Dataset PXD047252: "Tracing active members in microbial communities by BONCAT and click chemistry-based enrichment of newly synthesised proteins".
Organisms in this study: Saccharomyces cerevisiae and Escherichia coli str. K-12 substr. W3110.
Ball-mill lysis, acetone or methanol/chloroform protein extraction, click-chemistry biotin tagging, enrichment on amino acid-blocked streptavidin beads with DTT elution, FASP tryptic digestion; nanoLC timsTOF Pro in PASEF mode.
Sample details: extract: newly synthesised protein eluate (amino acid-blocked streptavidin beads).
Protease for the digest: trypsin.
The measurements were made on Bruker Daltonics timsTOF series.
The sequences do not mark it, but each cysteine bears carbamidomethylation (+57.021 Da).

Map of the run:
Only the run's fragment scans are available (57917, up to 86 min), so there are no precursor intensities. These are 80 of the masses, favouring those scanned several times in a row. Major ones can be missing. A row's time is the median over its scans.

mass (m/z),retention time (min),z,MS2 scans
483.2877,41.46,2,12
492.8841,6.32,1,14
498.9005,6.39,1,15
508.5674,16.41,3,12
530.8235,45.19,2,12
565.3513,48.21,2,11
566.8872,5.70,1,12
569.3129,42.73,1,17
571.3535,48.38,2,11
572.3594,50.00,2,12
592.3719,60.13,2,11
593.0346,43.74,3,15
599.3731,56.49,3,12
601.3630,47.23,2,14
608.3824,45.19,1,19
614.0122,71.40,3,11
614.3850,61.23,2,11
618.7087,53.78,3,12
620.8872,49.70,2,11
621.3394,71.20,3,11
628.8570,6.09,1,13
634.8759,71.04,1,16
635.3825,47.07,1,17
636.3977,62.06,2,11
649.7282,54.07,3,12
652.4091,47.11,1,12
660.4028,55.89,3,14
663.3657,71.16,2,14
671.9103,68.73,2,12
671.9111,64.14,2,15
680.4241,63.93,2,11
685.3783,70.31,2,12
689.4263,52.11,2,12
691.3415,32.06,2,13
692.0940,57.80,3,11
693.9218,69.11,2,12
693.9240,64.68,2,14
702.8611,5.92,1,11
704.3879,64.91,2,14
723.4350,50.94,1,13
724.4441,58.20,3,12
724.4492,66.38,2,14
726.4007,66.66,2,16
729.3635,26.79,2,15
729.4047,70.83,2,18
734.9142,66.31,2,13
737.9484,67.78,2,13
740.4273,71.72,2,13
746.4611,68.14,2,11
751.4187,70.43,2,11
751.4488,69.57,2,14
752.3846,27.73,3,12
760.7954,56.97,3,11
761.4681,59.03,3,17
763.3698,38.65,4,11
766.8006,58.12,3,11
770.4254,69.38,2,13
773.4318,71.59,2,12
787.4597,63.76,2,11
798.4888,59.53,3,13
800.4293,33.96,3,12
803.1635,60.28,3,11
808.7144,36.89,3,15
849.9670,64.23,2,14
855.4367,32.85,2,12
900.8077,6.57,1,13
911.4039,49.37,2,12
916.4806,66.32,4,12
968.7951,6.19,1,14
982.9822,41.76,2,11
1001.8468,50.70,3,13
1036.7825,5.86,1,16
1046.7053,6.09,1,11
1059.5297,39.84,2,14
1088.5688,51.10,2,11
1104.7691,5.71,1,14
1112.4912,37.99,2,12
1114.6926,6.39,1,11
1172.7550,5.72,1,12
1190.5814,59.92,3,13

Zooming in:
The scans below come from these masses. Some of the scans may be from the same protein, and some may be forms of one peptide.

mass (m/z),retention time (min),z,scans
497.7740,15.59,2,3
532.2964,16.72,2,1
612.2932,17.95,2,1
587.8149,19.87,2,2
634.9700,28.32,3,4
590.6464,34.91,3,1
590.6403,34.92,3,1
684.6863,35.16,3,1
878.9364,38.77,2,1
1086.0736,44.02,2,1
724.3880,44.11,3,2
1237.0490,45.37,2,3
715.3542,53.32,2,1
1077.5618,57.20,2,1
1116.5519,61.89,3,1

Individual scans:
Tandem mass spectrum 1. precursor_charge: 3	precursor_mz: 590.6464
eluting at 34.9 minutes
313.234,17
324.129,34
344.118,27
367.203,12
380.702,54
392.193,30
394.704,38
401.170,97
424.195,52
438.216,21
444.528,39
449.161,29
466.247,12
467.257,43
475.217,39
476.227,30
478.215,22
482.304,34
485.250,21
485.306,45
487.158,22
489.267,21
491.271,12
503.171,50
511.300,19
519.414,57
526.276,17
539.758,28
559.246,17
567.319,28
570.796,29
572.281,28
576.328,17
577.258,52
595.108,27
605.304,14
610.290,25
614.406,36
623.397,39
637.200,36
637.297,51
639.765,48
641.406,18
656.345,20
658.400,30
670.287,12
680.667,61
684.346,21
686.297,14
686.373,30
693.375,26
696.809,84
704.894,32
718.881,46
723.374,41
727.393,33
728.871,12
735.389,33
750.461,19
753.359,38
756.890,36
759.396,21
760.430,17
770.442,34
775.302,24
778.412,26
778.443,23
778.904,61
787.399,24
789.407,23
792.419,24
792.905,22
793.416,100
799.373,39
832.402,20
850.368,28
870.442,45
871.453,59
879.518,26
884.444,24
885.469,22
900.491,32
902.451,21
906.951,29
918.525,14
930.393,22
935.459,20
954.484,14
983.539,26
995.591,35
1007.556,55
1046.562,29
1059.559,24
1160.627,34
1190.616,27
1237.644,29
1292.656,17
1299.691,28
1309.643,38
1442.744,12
Explained peaks:
* 610.290 = y7
* 723.374 = y8
* 870.442 = y9
* 577.258 = b5
* 787.399 = b7
* 1160.627 = b10
* 756.890 = b14²⁺
* 559.246 = b5-H2O
* 759.396 = a7
Proposed peptides:
- FKDEGPILFIHTGGAPA (90%)

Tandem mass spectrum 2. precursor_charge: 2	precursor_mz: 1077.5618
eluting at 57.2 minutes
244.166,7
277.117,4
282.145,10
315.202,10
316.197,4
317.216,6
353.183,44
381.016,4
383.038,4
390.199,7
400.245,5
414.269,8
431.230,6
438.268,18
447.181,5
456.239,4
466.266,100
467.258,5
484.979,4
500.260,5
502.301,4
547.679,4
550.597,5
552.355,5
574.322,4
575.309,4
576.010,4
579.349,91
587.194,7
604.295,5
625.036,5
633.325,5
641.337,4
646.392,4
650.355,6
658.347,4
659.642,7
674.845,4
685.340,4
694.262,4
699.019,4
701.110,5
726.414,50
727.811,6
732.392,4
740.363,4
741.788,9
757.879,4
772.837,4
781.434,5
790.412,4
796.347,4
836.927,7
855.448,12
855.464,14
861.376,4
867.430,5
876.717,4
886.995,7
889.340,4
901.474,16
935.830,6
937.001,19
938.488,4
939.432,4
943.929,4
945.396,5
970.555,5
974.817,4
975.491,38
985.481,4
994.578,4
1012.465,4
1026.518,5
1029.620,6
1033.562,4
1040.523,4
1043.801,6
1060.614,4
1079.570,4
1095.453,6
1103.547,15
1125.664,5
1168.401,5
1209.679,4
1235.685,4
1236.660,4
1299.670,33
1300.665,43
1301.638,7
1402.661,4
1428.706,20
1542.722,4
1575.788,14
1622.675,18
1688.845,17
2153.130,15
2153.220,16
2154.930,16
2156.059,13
Explained peaks:
* 244.166 = y2
* 315.202 = y3
* 414.269 = y4
* 732.392 = y7
* 975.491 = y10
* 1103.547 = y11
* 1299.670 = y13
* 1428.706 = y14
* 1575.788 = y15
* 1688.845 = y16
* 901.474 = y17²⁺
* 937.001 = y18²⁺
* 282.145 = b3
* 353.183 = b4
* 466.266 = b5
* 579.349 = b6
* 726.414 = b7
* 855.464 = b8
* 1236.660 = b12
* 658.347 = y6-NH3
* 641.337 = y13-H2O²⁺
* 1033.562 = b10-H2O
* 438.268 = a5
* 277.117 = int FE
* 390.199 = int IFE
* 1300.665 = y13 isotope
Proposed peptides:
- [Gln->pyro-Glu]-QVAAIIFEPVQGEGGFNVAPK (99%)

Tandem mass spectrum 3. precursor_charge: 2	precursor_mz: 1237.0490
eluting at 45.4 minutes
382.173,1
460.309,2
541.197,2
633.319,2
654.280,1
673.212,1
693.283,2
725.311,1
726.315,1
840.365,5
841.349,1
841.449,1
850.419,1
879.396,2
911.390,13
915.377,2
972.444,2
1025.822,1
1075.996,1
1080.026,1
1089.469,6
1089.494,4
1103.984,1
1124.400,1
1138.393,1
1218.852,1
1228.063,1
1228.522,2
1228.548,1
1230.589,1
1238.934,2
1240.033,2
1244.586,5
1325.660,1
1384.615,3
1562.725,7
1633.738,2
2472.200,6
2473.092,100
Explained peaks:
* 1089.494 = y10
* 1562.725 = y15
* 1633.738 = y16
* 972.444 = y18²⁺
* 693.283 = b5
* 840.365 = b6
* 911.390 = b7
* 1228.522 = b10
* 1384.615 = b12
* 1228.063 = prec-H2O²⁺
* 1228.548 = prec-NH3²⁺
* 2473.092 = prec
* 382.173 = int YFA
Proposed peptides:
- LWDDYFAPGYGVPNDEGMEAVK (90%)

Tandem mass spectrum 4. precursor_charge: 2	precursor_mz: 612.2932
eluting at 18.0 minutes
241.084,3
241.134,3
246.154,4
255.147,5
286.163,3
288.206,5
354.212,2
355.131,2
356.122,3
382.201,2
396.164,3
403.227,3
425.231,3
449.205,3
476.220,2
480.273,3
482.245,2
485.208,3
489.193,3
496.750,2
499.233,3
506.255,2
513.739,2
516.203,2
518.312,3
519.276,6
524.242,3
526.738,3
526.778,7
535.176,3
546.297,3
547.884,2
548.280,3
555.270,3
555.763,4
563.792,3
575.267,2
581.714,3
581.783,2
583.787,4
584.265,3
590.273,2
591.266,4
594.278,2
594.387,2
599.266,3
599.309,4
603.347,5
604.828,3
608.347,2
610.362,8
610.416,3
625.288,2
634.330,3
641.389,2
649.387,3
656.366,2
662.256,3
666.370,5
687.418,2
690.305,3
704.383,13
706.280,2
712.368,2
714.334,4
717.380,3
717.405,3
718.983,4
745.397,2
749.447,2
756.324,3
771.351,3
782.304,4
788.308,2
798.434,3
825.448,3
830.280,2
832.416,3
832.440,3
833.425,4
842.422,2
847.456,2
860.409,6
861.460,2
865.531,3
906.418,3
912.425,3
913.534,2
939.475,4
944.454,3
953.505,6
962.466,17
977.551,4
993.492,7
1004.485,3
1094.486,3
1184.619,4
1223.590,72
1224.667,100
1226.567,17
Explained peaks:
* 288.206 = y2
* 519.276 = y4
* 704.383 = y6
* 833.425 = y7
* 962.466 = y8
* 555.270 = y9²⁺
* 583.787 = y10²⁺
* 944.454 = y8-H2O
* 575.267 = y10-NH3²⁺
Proposed peptides:
- GGFEEGKACLR (90%)

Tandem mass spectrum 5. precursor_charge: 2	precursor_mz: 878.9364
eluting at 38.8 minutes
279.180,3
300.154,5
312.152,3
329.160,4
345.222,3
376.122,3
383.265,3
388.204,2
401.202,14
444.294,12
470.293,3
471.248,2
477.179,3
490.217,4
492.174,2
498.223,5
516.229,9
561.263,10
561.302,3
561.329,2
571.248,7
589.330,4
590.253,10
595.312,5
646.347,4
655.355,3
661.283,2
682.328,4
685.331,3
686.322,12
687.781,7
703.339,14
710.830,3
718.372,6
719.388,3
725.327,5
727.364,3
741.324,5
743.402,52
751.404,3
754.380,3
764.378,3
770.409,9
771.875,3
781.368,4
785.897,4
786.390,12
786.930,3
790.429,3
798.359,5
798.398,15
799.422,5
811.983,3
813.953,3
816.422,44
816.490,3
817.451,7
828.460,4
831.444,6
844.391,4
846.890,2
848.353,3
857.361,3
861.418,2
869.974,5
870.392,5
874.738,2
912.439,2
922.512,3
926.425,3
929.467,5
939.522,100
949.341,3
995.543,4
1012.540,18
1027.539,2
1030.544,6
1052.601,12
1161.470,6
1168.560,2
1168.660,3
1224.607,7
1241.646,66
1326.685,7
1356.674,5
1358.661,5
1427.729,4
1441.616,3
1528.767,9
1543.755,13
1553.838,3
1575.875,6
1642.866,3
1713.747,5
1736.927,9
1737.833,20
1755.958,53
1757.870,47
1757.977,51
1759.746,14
Explained peaks:
* 589.330 = y5
* 718.372 = y6
* 831.444 = y7
* 1030.544 = y9
* 1241.646 = y11
* 1356.674 = y12
* 785.897 = y14²⁺
* 300.154 = b3
* 401.202 = b4
* 516.229 = b5
* 798.359 = b8
* 926.425 = b9
* 1168.560 = b11
* 1012.540 = y9-H2O
* 1224.607 = y11-NH3
* 498.223 = b5-H2O
Proposed peptides:
- DALTDPNAQLEELATR (99%)

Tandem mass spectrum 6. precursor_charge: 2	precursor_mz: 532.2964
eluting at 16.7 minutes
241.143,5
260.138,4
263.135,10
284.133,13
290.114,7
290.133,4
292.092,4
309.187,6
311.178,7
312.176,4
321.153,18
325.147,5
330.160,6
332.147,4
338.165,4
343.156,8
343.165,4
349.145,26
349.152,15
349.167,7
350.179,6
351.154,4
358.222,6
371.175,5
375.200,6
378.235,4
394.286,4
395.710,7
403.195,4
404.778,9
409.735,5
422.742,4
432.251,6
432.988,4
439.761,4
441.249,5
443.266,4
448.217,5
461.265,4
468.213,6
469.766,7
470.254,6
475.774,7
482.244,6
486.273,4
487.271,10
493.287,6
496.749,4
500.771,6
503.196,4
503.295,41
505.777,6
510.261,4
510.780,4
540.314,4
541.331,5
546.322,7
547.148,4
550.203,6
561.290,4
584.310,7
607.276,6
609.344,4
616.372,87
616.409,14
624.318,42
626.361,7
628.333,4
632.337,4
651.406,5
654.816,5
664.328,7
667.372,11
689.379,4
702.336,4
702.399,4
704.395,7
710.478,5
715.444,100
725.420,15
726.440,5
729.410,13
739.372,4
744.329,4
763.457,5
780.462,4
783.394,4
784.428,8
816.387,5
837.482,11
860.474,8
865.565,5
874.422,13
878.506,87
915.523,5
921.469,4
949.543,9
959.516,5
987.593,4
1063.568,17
Explained peaks:
* 375.200 = y3
* 503.295 = y4
* 616.372 = y5
* 715.444 = y6
* 358.222 = y6²⁺
* 878.506 = y7
* 439.761 = y7²⁺
* 949.543 = y8
* 349.152 = b3
* 448.217 = b4
* 486.273 = y4-NH3
* 321.153 = a3
Proposed peptides:
- NAYVIKAER (99%)

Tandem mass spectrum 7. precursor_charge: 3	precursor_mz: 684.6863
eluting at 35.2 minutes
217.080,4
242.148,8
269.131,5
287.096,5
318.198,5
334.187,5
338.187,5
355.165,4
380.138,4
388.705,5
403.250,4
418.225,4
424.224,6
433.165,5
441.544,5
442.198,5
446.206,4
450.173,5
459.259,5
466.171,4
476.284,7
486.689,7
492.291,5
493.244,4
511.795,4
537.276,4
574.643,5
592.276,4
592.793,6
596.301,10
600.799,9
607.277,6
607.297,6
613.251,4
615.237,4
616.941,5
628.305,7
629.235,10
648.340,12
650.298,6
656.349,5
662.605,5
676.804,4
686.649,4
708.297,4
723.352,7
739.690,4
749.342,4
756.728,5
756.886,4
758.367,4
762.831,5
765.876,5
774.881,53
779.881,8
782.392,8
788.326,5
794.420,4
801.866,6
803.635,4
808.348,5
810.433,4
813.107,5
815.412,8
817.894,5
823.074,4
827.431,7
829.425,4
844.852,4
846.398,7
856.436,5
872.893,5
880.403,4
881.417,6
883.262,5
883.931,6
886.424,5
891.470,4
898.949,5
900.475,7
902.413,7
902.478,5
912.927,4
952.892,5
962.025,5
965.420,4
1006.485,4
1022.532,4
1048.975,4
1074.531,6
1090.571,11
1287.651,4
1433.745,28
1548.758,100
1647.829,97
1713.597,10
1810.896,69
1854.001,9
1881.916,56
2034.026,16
Explained peaks:
* 338.187 = y2
* 1090.571 = y8
* 596.301 = y9²⁺
* 1433.745 = y11
* 1548.758 = y12
* 774.881 = y12²⁺
* 1647.829 = y13
* 1810.896 = y14
* 1881.916 = y15
* 242.148 = b3
* 424.224 = y6-NH3²⁺
* 537.276 = y8-NH3²⁺
* 1287.651 = y10-NH3
* 765.876 = y12-H2O²⁺
* 815.412 = y13-H2O²⁺
Proposed peptides:
- GLAYVDELTPEQIREYR (99%)

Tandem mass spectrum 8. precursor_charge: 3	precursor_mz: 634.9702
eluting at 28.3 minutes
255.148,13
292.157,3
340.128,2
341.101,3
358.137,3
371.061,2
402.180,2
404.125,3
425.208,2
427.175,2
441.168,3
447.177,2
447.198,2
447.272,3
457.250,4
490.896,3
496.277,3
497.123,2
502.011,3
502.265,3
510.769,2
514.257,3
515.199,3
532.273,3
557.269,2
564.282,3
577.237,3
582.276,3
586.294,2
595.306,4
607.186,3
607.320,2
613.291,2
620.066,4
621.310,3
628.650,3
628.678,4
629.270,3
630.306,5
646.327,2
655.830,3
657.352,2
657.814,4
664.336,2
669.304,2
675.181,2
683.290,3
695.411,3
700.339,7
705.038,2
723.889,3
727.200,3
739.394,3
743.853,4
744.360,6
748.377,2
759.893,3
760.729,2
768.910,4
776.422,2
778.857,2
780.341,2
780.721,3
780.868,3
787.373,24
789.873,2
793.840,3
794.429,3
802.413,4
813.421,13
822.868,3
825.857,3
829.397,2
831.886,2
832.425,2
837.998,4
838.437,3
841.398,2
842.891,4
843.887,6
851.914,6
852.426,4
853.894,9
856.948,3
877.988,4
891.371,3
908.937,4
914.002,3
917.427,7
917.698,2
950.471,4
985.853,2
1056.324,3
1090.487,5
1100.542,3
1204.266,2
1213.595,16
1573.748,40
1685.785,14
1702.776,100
Explained peaks:
* 457.250 = y4
* 586.294 = y5
* 700.339 = y6
* 813.421 = y7
* 1213.595 = y10
* 743.853 = y12²⁺
* 1573.748 = y13
* 787.373 = y13²⁺
* 1702.776 = y14
* 577.237 = b5
* 1090.487 = b9
* 255.148 = y2-NH3
* 778.857 = y13-NH3²⁺
* 1685.785 = y14-NH3
* 842.891 = y14-H2O²⁺
* 829.397 = b7-NH3
* 358.137 = int NEN
* 744.360 = y12²⁺ isotope
Proposed peptides:
- SLESCIREDLNENAPR (99%)

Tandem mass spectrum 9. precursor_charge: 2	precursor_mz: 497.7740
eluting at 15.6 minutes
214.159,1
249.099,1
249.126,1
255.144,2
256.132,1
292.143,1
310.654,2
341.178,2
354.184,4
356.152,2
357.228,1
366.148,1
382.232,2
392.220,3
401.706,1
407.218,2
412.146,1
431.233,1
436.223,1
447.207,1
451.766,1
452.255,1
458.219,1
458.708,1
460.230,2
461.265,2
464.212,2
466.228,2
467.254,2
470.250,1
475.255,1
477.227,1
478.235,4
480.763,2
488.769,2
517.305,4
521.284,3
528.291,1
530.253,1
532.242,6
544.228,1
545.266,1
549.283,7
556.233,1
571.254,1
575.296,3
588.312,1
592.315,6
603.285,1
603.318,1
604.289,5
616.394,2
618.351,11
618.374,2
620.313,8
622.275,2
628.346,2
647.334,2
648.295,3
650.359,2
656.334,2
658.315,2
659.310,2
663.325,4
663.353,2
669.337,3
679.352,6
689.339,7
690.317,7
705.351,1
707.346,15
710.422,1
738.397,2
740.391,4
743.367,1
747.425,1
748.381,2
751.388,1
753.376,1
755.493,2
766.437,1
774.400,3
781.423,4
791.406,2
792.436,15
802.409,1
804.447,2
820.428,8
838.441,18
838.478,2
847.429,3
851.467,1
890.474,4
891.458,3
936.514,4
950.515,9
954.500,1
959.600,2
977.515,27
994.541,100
Explained peaks:
* 517.305 = y5
* 618.351 = y6
* 781.423 = y7
* 838.441 = y8
* 478.235 = b4
* 549.283 = b5
* 620.313 = b6
* 707.346 = b7
* 820.428 = b8
* 357.228 = y3-H2O
* 460.230 = b4-H2O
* 532.242 = b5-NH3
* 603.285 = b6-NH3
* 689.339 = b7-H2O
* 690.317 = b7-NH3
* 802.409 = b8-H2O
* 521.284 = a5
* 592.315 = a6
* 679.352 = a7
* 792.436 = a8
* 488.769 = prec-H2O²⁺
* 994.541 = prec
Proposed peptides:
- RGYTAASIR (99%)

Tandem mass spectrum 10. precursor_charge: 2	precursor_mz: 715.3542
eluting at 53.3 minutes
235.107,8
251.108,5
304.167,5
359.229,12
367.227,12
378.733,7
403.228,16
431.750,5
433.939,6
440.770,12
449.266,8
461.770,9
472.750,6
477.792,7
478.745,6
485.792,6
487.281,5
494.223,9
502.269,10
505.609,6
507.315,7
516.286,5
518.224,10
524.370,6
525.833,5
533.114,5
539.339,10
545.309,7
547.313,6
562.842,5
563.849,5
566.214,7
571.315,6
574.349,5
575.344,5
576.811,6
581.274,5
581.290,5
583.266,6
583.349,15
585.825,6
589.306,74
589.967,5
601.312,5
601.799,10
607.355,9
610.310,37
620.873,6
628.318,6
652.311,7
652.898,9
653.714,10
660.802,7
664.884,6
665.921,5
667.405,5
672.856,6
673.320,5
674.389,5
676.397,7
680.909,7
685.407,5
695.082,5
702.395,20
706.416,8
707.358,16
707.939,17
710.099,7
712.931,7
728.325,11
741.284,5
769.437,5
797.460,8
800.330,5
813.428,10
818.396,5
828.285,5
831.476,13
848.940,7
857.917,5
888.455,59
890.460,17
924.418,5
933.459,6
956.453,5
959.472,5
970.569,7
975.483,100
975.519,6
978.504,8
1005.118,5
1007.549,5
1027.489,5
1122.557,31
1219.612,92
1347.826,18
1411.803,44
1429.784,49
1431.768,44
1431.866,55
Explained peaks:
* 403.228 = y3
* 589.306 = y4
* 702.395 = y5
* 888.455 = y7
* 975.483 = y8
* 1122.557 = y9
* 1219.612 = y10
* 610.310 = y10²⁺
* 728.325 = b7
* 1027.489 = b9
* 813.428 = y6-H2O
* 601.312 = y10-H2O²⁺
* 601.799 = y10-NH3²⁺
* 581.274 = b6-H2O
* 518.224 = int PFSGE
Proposed peptides:
- [Gln->pyro-Glu]-QVPFSGEIWIDR (99%)

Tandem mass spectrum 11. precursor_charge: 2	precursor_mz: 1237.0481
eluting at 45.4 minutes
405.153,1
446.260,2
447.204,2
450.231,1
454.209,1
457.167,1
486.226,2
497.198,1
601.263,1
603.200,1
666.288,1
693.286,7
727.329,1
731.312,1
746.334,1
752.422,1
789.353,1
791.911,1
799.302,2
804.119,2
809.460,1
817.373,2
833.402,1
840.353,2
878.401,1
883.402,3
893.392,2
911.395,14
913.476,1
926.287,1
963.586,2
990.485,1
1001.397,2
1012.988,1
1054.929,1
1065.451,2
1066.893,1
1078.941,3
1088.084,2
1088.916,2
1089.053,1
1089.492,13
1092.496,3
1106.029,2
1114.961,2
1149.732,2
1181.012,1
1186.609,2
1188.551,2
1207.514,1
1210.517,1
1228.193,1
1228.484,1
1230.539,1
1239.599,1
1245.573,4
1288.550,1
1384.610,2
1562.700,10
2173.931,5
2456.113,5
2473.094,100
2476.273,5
Same precursor as scan 3 and at about the same time. Recurring here: scan 3's b5, b6, b7, b12, y10 and y15.
Explained peaks:
* 446.260 = y4
* 878.401 = y8
* 1089.492 = y10
* 1188.551 = y11
* 1245.573 = y12
* 1562.700 = y15
* 817.373 = y16²⁺
* 2173.931 = y20
* 693.286 = b5
* 840.353 = b6
* 911.395 = b7
* 1065.451 = b9
* 1384.610 = b12
* 746.334 = y7-NH3
* 1078.941 = y20-NH3²⁺
* 893.392 = b7-H2O
* 1210.517 = b10-H2O
* 2473.094 = prec
* 497.198 = int DYFA
Proposed peptides:
- LWDDYFAPGYGVPNDEGMEAVK (90%)

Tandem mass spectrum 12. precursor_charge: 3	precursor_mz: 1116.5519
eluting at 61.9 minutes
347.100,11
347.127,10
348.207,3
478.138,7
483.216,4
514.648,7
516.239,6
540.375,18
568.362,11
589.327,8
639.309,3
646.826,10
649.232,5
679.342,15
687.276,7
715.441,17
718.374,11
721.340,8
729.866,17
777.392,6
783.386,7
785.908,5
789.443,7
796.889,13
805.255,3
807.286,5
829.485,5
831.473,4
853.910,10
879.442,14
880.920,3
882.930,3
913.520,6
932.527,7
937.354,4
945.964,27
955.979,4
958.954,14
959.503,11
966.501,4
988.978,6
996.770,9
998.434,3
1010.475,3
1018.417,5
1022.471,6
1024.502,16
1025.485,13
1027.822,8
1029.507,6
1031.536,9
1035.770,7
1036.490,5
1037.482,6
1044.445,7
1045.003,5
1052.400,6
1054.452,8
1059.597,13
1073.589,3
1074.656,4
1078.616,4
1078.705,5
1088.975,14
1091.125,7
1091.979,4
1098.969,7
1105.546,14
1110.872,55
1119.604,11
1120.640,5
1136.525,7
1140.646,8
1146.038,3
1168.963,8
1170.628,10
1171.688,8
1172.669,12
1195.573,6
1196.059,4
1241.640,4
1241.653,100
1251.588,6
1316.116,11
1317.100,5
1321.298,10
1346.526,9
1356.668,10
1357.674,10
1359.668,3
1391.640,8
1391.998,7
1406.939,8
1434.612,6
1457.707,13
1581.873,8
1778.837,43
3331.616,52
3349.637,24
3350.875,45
Against scan 5, this peptide measures about 1590.78 Da heavier. The peaks in common include that scan's y5, y6, y11, y12 and y14²⁺.
Explained peaks:
* 589.327 = y5
* 718.374 = y6
* 831.473 = y7
* 959.503 = y8
* 1241.653 = y11
* 1356.668 = y12
* 1457.707 = y13
* 785.908 = y14²⁺
* 958.954 = y17²⁺
* 1088.975 = y19²⁺
* 1317.100 = y23²⁺
* 568.362 = b5
* 715.441 = b6
* 829.485 = b7
* 1171.688 = b10
* 777.392 = y14-NH3²⁺
* 1136.525 = y20-H2O²⁺
* 1251.588 = y22-NH3²⁺
* 913.520 = b8-NH3
* 540.375 = a5
* 1110.872 = prec-NH3³⁺
* 347.100 = int CDA
* 1357.674 = y12 isotope
Proposed peptides:
- LLLDLFNTQIEMCDALTDPNAQLEELATR (90%)

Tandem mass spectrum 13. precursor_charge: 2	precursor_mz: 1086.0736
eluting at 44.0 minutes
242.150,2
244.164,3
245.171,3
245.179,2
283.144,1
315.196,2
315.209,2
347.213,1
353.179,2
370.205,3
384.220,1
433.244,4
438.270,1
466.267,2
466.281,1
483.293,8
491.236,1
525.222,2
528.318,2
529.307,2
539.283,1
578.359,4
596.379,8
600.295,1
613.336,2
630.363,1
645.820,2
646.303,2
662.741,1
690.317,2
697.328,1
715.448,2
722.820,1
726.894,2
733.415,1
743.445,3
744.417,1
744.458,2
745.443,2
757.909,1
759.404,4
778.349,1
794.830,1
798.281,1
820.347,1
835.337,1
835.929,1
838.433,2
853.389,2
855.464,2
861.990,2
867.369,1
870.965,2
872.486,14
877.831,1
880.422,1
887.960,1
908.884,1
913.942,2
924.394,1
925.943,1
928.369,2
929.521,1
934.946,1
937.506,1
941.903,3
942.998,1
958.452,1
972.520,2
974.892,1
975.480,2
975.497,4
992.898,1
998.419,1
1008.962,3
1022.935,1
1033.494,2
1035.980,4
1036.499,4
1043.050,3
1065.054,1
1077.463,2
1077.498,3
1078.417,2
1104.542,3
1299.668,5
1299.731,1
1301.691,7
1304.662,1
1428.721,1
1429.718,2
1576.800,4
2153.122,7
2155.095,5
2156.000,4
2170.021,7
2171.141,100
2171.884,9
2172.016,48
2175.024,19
Relative to scan 2, this peptide measures about 17.02 Da heavier. Recurring here: that scan's y2, y3, y10, y13 and y14. Moved by the same mass: scan 2's b4 to 370.205, b5 to 483.293, b6 to 596.379, b7 to 743.445, b8 to 872.486.
Explained peaks:
* 244.164 = y2
* 315.209 = y3
* 528.318 = y5
* 975.497 = y10
* 1299.668 = y13
* 1428.721 = y14
* 972.520 = y19²⁺
* 370.205 = b4
* 483.293 = b5
* 596.379 = b6
* 743.445 = b7
* 872.486 = b8
* 958.452 = y10-NH3
* 835.929 = y16-H2O²⁺
* 353.179 = b4-NH3
* 466.267 = b5-NH3
* 578.359 = b6-H2O
* 855.464 = b8-NH3
* 715.448 = a7
Proposed peptides:
- QVAAIIFEPVQGEGGFNVAPK (99%)

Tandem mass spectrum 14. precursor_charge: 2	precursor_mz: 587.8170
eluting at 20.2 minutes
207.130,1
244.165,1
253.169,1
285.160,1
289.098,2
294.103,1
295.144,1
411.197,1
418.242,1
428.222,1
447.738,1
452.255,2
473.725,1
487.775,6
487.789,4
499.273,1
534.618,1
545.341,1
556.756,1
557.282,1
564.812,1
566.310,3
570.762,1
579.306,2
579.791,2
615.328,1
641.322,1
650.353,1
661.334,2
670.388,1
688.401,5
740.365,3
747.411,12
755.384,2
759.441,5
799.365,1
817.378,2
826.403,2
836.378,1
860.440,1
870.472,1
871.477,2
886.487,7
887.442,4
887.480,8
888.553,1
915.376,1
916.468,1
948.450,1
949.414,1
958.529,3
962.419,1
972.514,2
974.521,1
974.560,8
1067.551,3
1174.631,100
Explained peaks:
* 650.353 = y5
* 747.411 = y6
* 452.255 = y7²⁺
* 974.560 = y8
* 487.775 = y8²⁺
* 428.222 = b4
* 740.365 = b7
* 887.442 = b8
* 418.242 = y3-NH3
* 886.487 = y7-NH3
* 411.197 = b4-NH3
* 579.306 = prec-NH3²⁺
* 1174.631 = prec
Proposed peptides:
- AEARPTNFIR (99%)

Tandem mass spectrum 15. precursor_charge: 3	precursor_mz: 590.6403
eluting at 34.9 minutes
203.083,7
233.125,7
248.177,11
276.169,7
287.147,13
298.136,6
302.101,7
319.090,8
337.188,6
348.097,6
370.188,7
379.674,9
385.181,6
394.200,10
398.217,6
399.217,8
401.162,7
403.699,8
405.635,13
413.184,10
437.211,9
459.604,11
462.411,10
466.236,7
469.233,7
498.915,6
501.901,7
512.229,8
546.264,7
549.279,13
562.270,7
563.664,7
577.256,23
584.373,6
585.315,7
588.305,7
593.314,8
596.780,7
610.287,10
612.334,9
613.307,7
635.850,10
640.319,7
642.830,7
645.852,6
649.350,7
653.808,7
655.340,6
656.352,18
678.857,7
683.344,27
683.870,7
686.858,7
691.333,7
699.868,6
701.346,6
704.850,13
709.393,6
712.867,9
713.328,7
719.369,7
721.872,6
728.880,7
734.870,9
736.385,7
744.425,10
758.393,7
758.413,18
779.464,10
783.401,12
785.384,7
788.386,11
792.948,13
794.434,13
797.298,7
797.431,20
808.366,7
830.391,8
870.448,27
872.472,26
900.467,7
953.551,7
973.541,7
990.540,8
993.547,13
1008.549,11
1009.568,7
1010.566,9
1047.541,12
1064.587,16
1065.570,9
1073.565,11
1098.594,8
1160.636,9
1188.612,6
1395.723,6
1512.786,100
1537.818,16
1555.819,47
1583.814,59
The same precursor as scan 1 and at about the same time. Recurring here: scan 1's b5, b10, y7 and y9.
Explained peaks:
* 610.287 = y7
* 870.448 = y9
* 276.169 = b2
* 577.256 = b5
* 394.200 = b7²⁺
* 900.467 = b8
* 1047.541 = b9
* 1160.636 = b10
* 649.350 = b11²⁺
* 699.868 = b12²⁺
* 1512.786 = b14
* 1583.814 = b15
* 719.369 = b13-H2O²⁺
* 783.401 = b15-H2O²⁺
* 248.177 = a2
* 1555.819 = a15
* 398.217 = int FIH
* 584.373 = int PILFI
Proposed peptides:
- FKDEGPILFIHTGGAPA (99%)

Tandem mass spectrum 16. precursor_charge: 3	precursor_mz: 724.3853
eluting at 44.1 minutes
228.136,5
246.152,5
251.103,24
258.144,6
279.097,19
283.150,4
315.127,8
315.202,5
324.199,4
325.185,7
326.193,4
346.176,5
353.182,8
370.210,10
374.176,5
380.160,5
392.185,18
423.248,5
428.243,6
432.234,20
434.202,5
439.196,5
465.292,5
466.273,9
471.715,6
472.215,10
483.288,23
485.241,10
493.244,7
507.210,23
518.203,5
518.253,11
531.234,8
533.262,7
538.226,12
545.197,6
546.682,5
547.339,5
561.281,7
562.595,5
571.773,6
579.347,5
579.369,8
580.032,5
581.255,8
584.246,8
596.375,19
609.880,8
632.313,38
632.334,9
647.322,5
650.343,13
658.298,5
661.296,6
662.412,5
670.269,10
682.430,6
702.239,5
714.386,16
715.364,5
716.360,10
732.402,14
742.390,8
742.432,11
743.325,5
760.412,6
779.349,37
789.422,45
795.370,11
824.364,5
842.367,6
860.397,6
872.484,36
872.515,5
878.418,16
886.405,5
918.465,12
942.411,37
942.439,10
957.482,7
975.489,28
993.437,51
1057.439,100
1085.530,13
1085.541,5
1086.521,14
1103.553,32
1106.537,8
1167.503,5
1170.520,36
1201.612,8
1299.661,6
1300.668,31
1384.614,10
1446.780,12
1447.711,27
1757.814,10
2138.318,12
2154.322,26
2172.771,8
The same neutral mass as scan 13, at another charge and at about the same time. Recurring here: scan 13's b4, b5, b6, b8, y3, y10 and y13.
Explained peaks:
* 315.202 = y3
* 732.402 = y7
* 789.422 = y8
* 918.465 = y9
* 975.489 = y10
* 1103.553 = y11
* 1299.661 = y13
* 650.343 = y13²⁺
* 228.136 = b2
* 370.210 = b4
* 483.288 = b5
* 596.375 = b6
* 872.484 = b8
* 957.482 = y10-H2O
* 1085.541 = y11-H2O
* 1086.521 = y11-NH3
* 353.182 = b4-NH3
* 579.347 = b6-NH3
* 315.127 = int QGE
* 325.185 = int PVQ
Proposed peptides:
- QVAAIIFEPVQGEGGFNVAPK (98%)

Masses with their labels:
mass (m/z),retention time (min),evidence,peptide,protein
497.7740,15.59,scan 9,RGYTAASIR,glnS
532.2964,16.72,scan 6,NAYVIKAER,glnS
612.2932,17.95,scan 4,GGFEEGKACLR,glnS
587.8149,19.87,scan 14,AEARPTNFIR,glnS
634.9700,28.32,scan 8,SLESCIREDLNENAPR,glnS
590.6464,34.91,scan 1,FKDEGPILFIHTGGAPA,dcyD
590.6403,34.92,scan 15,FKDEGPILFIHTGGAPA,dcyD
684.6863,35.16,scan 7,GLAYVDELTPEQIREYR,glnS
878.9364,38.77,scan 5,DALTDPNAQLEELATR,dcyD
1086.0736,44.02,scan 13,QVAAIIFEPVQGEGGFNVAPK,puuE
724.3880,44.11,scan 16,QVAAIIFEPVQGEGGFNVAPK,puuE
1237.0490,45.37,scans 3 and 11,LWDDYFAPGYGVPNDEGMEAVK,dcyD
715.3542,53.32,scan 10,[Gln->pyro-Glu]-QVPFSGEIWIDR,glnS
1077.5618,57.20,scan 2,[Gln->pyro-Glu]-QVAAIIFEPVQGEGGFNVAPK,puuE
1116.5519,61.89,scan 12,LLLDLFNTQIEMCDALTDPNAQLEELATR,dcyD

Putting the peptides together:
- Scans 1, 3, 5, 11, 12 and 15: 4 peptides of D-cysteine desulfhydrase (dcyD, Q8XBC7). These scans cover residues 117-145, 252-273 and 304-320 of its 328 residues.
- Scans 4, 6, 7, 8, 9, 10 and 14: 7 peptides of Glutamine--tRNA ligase (glnS, P00962). These scans cover residues 4-13, 118-134, 164-174, 300-308, 327-342, 379-390 and 414-422 of its 554 residues.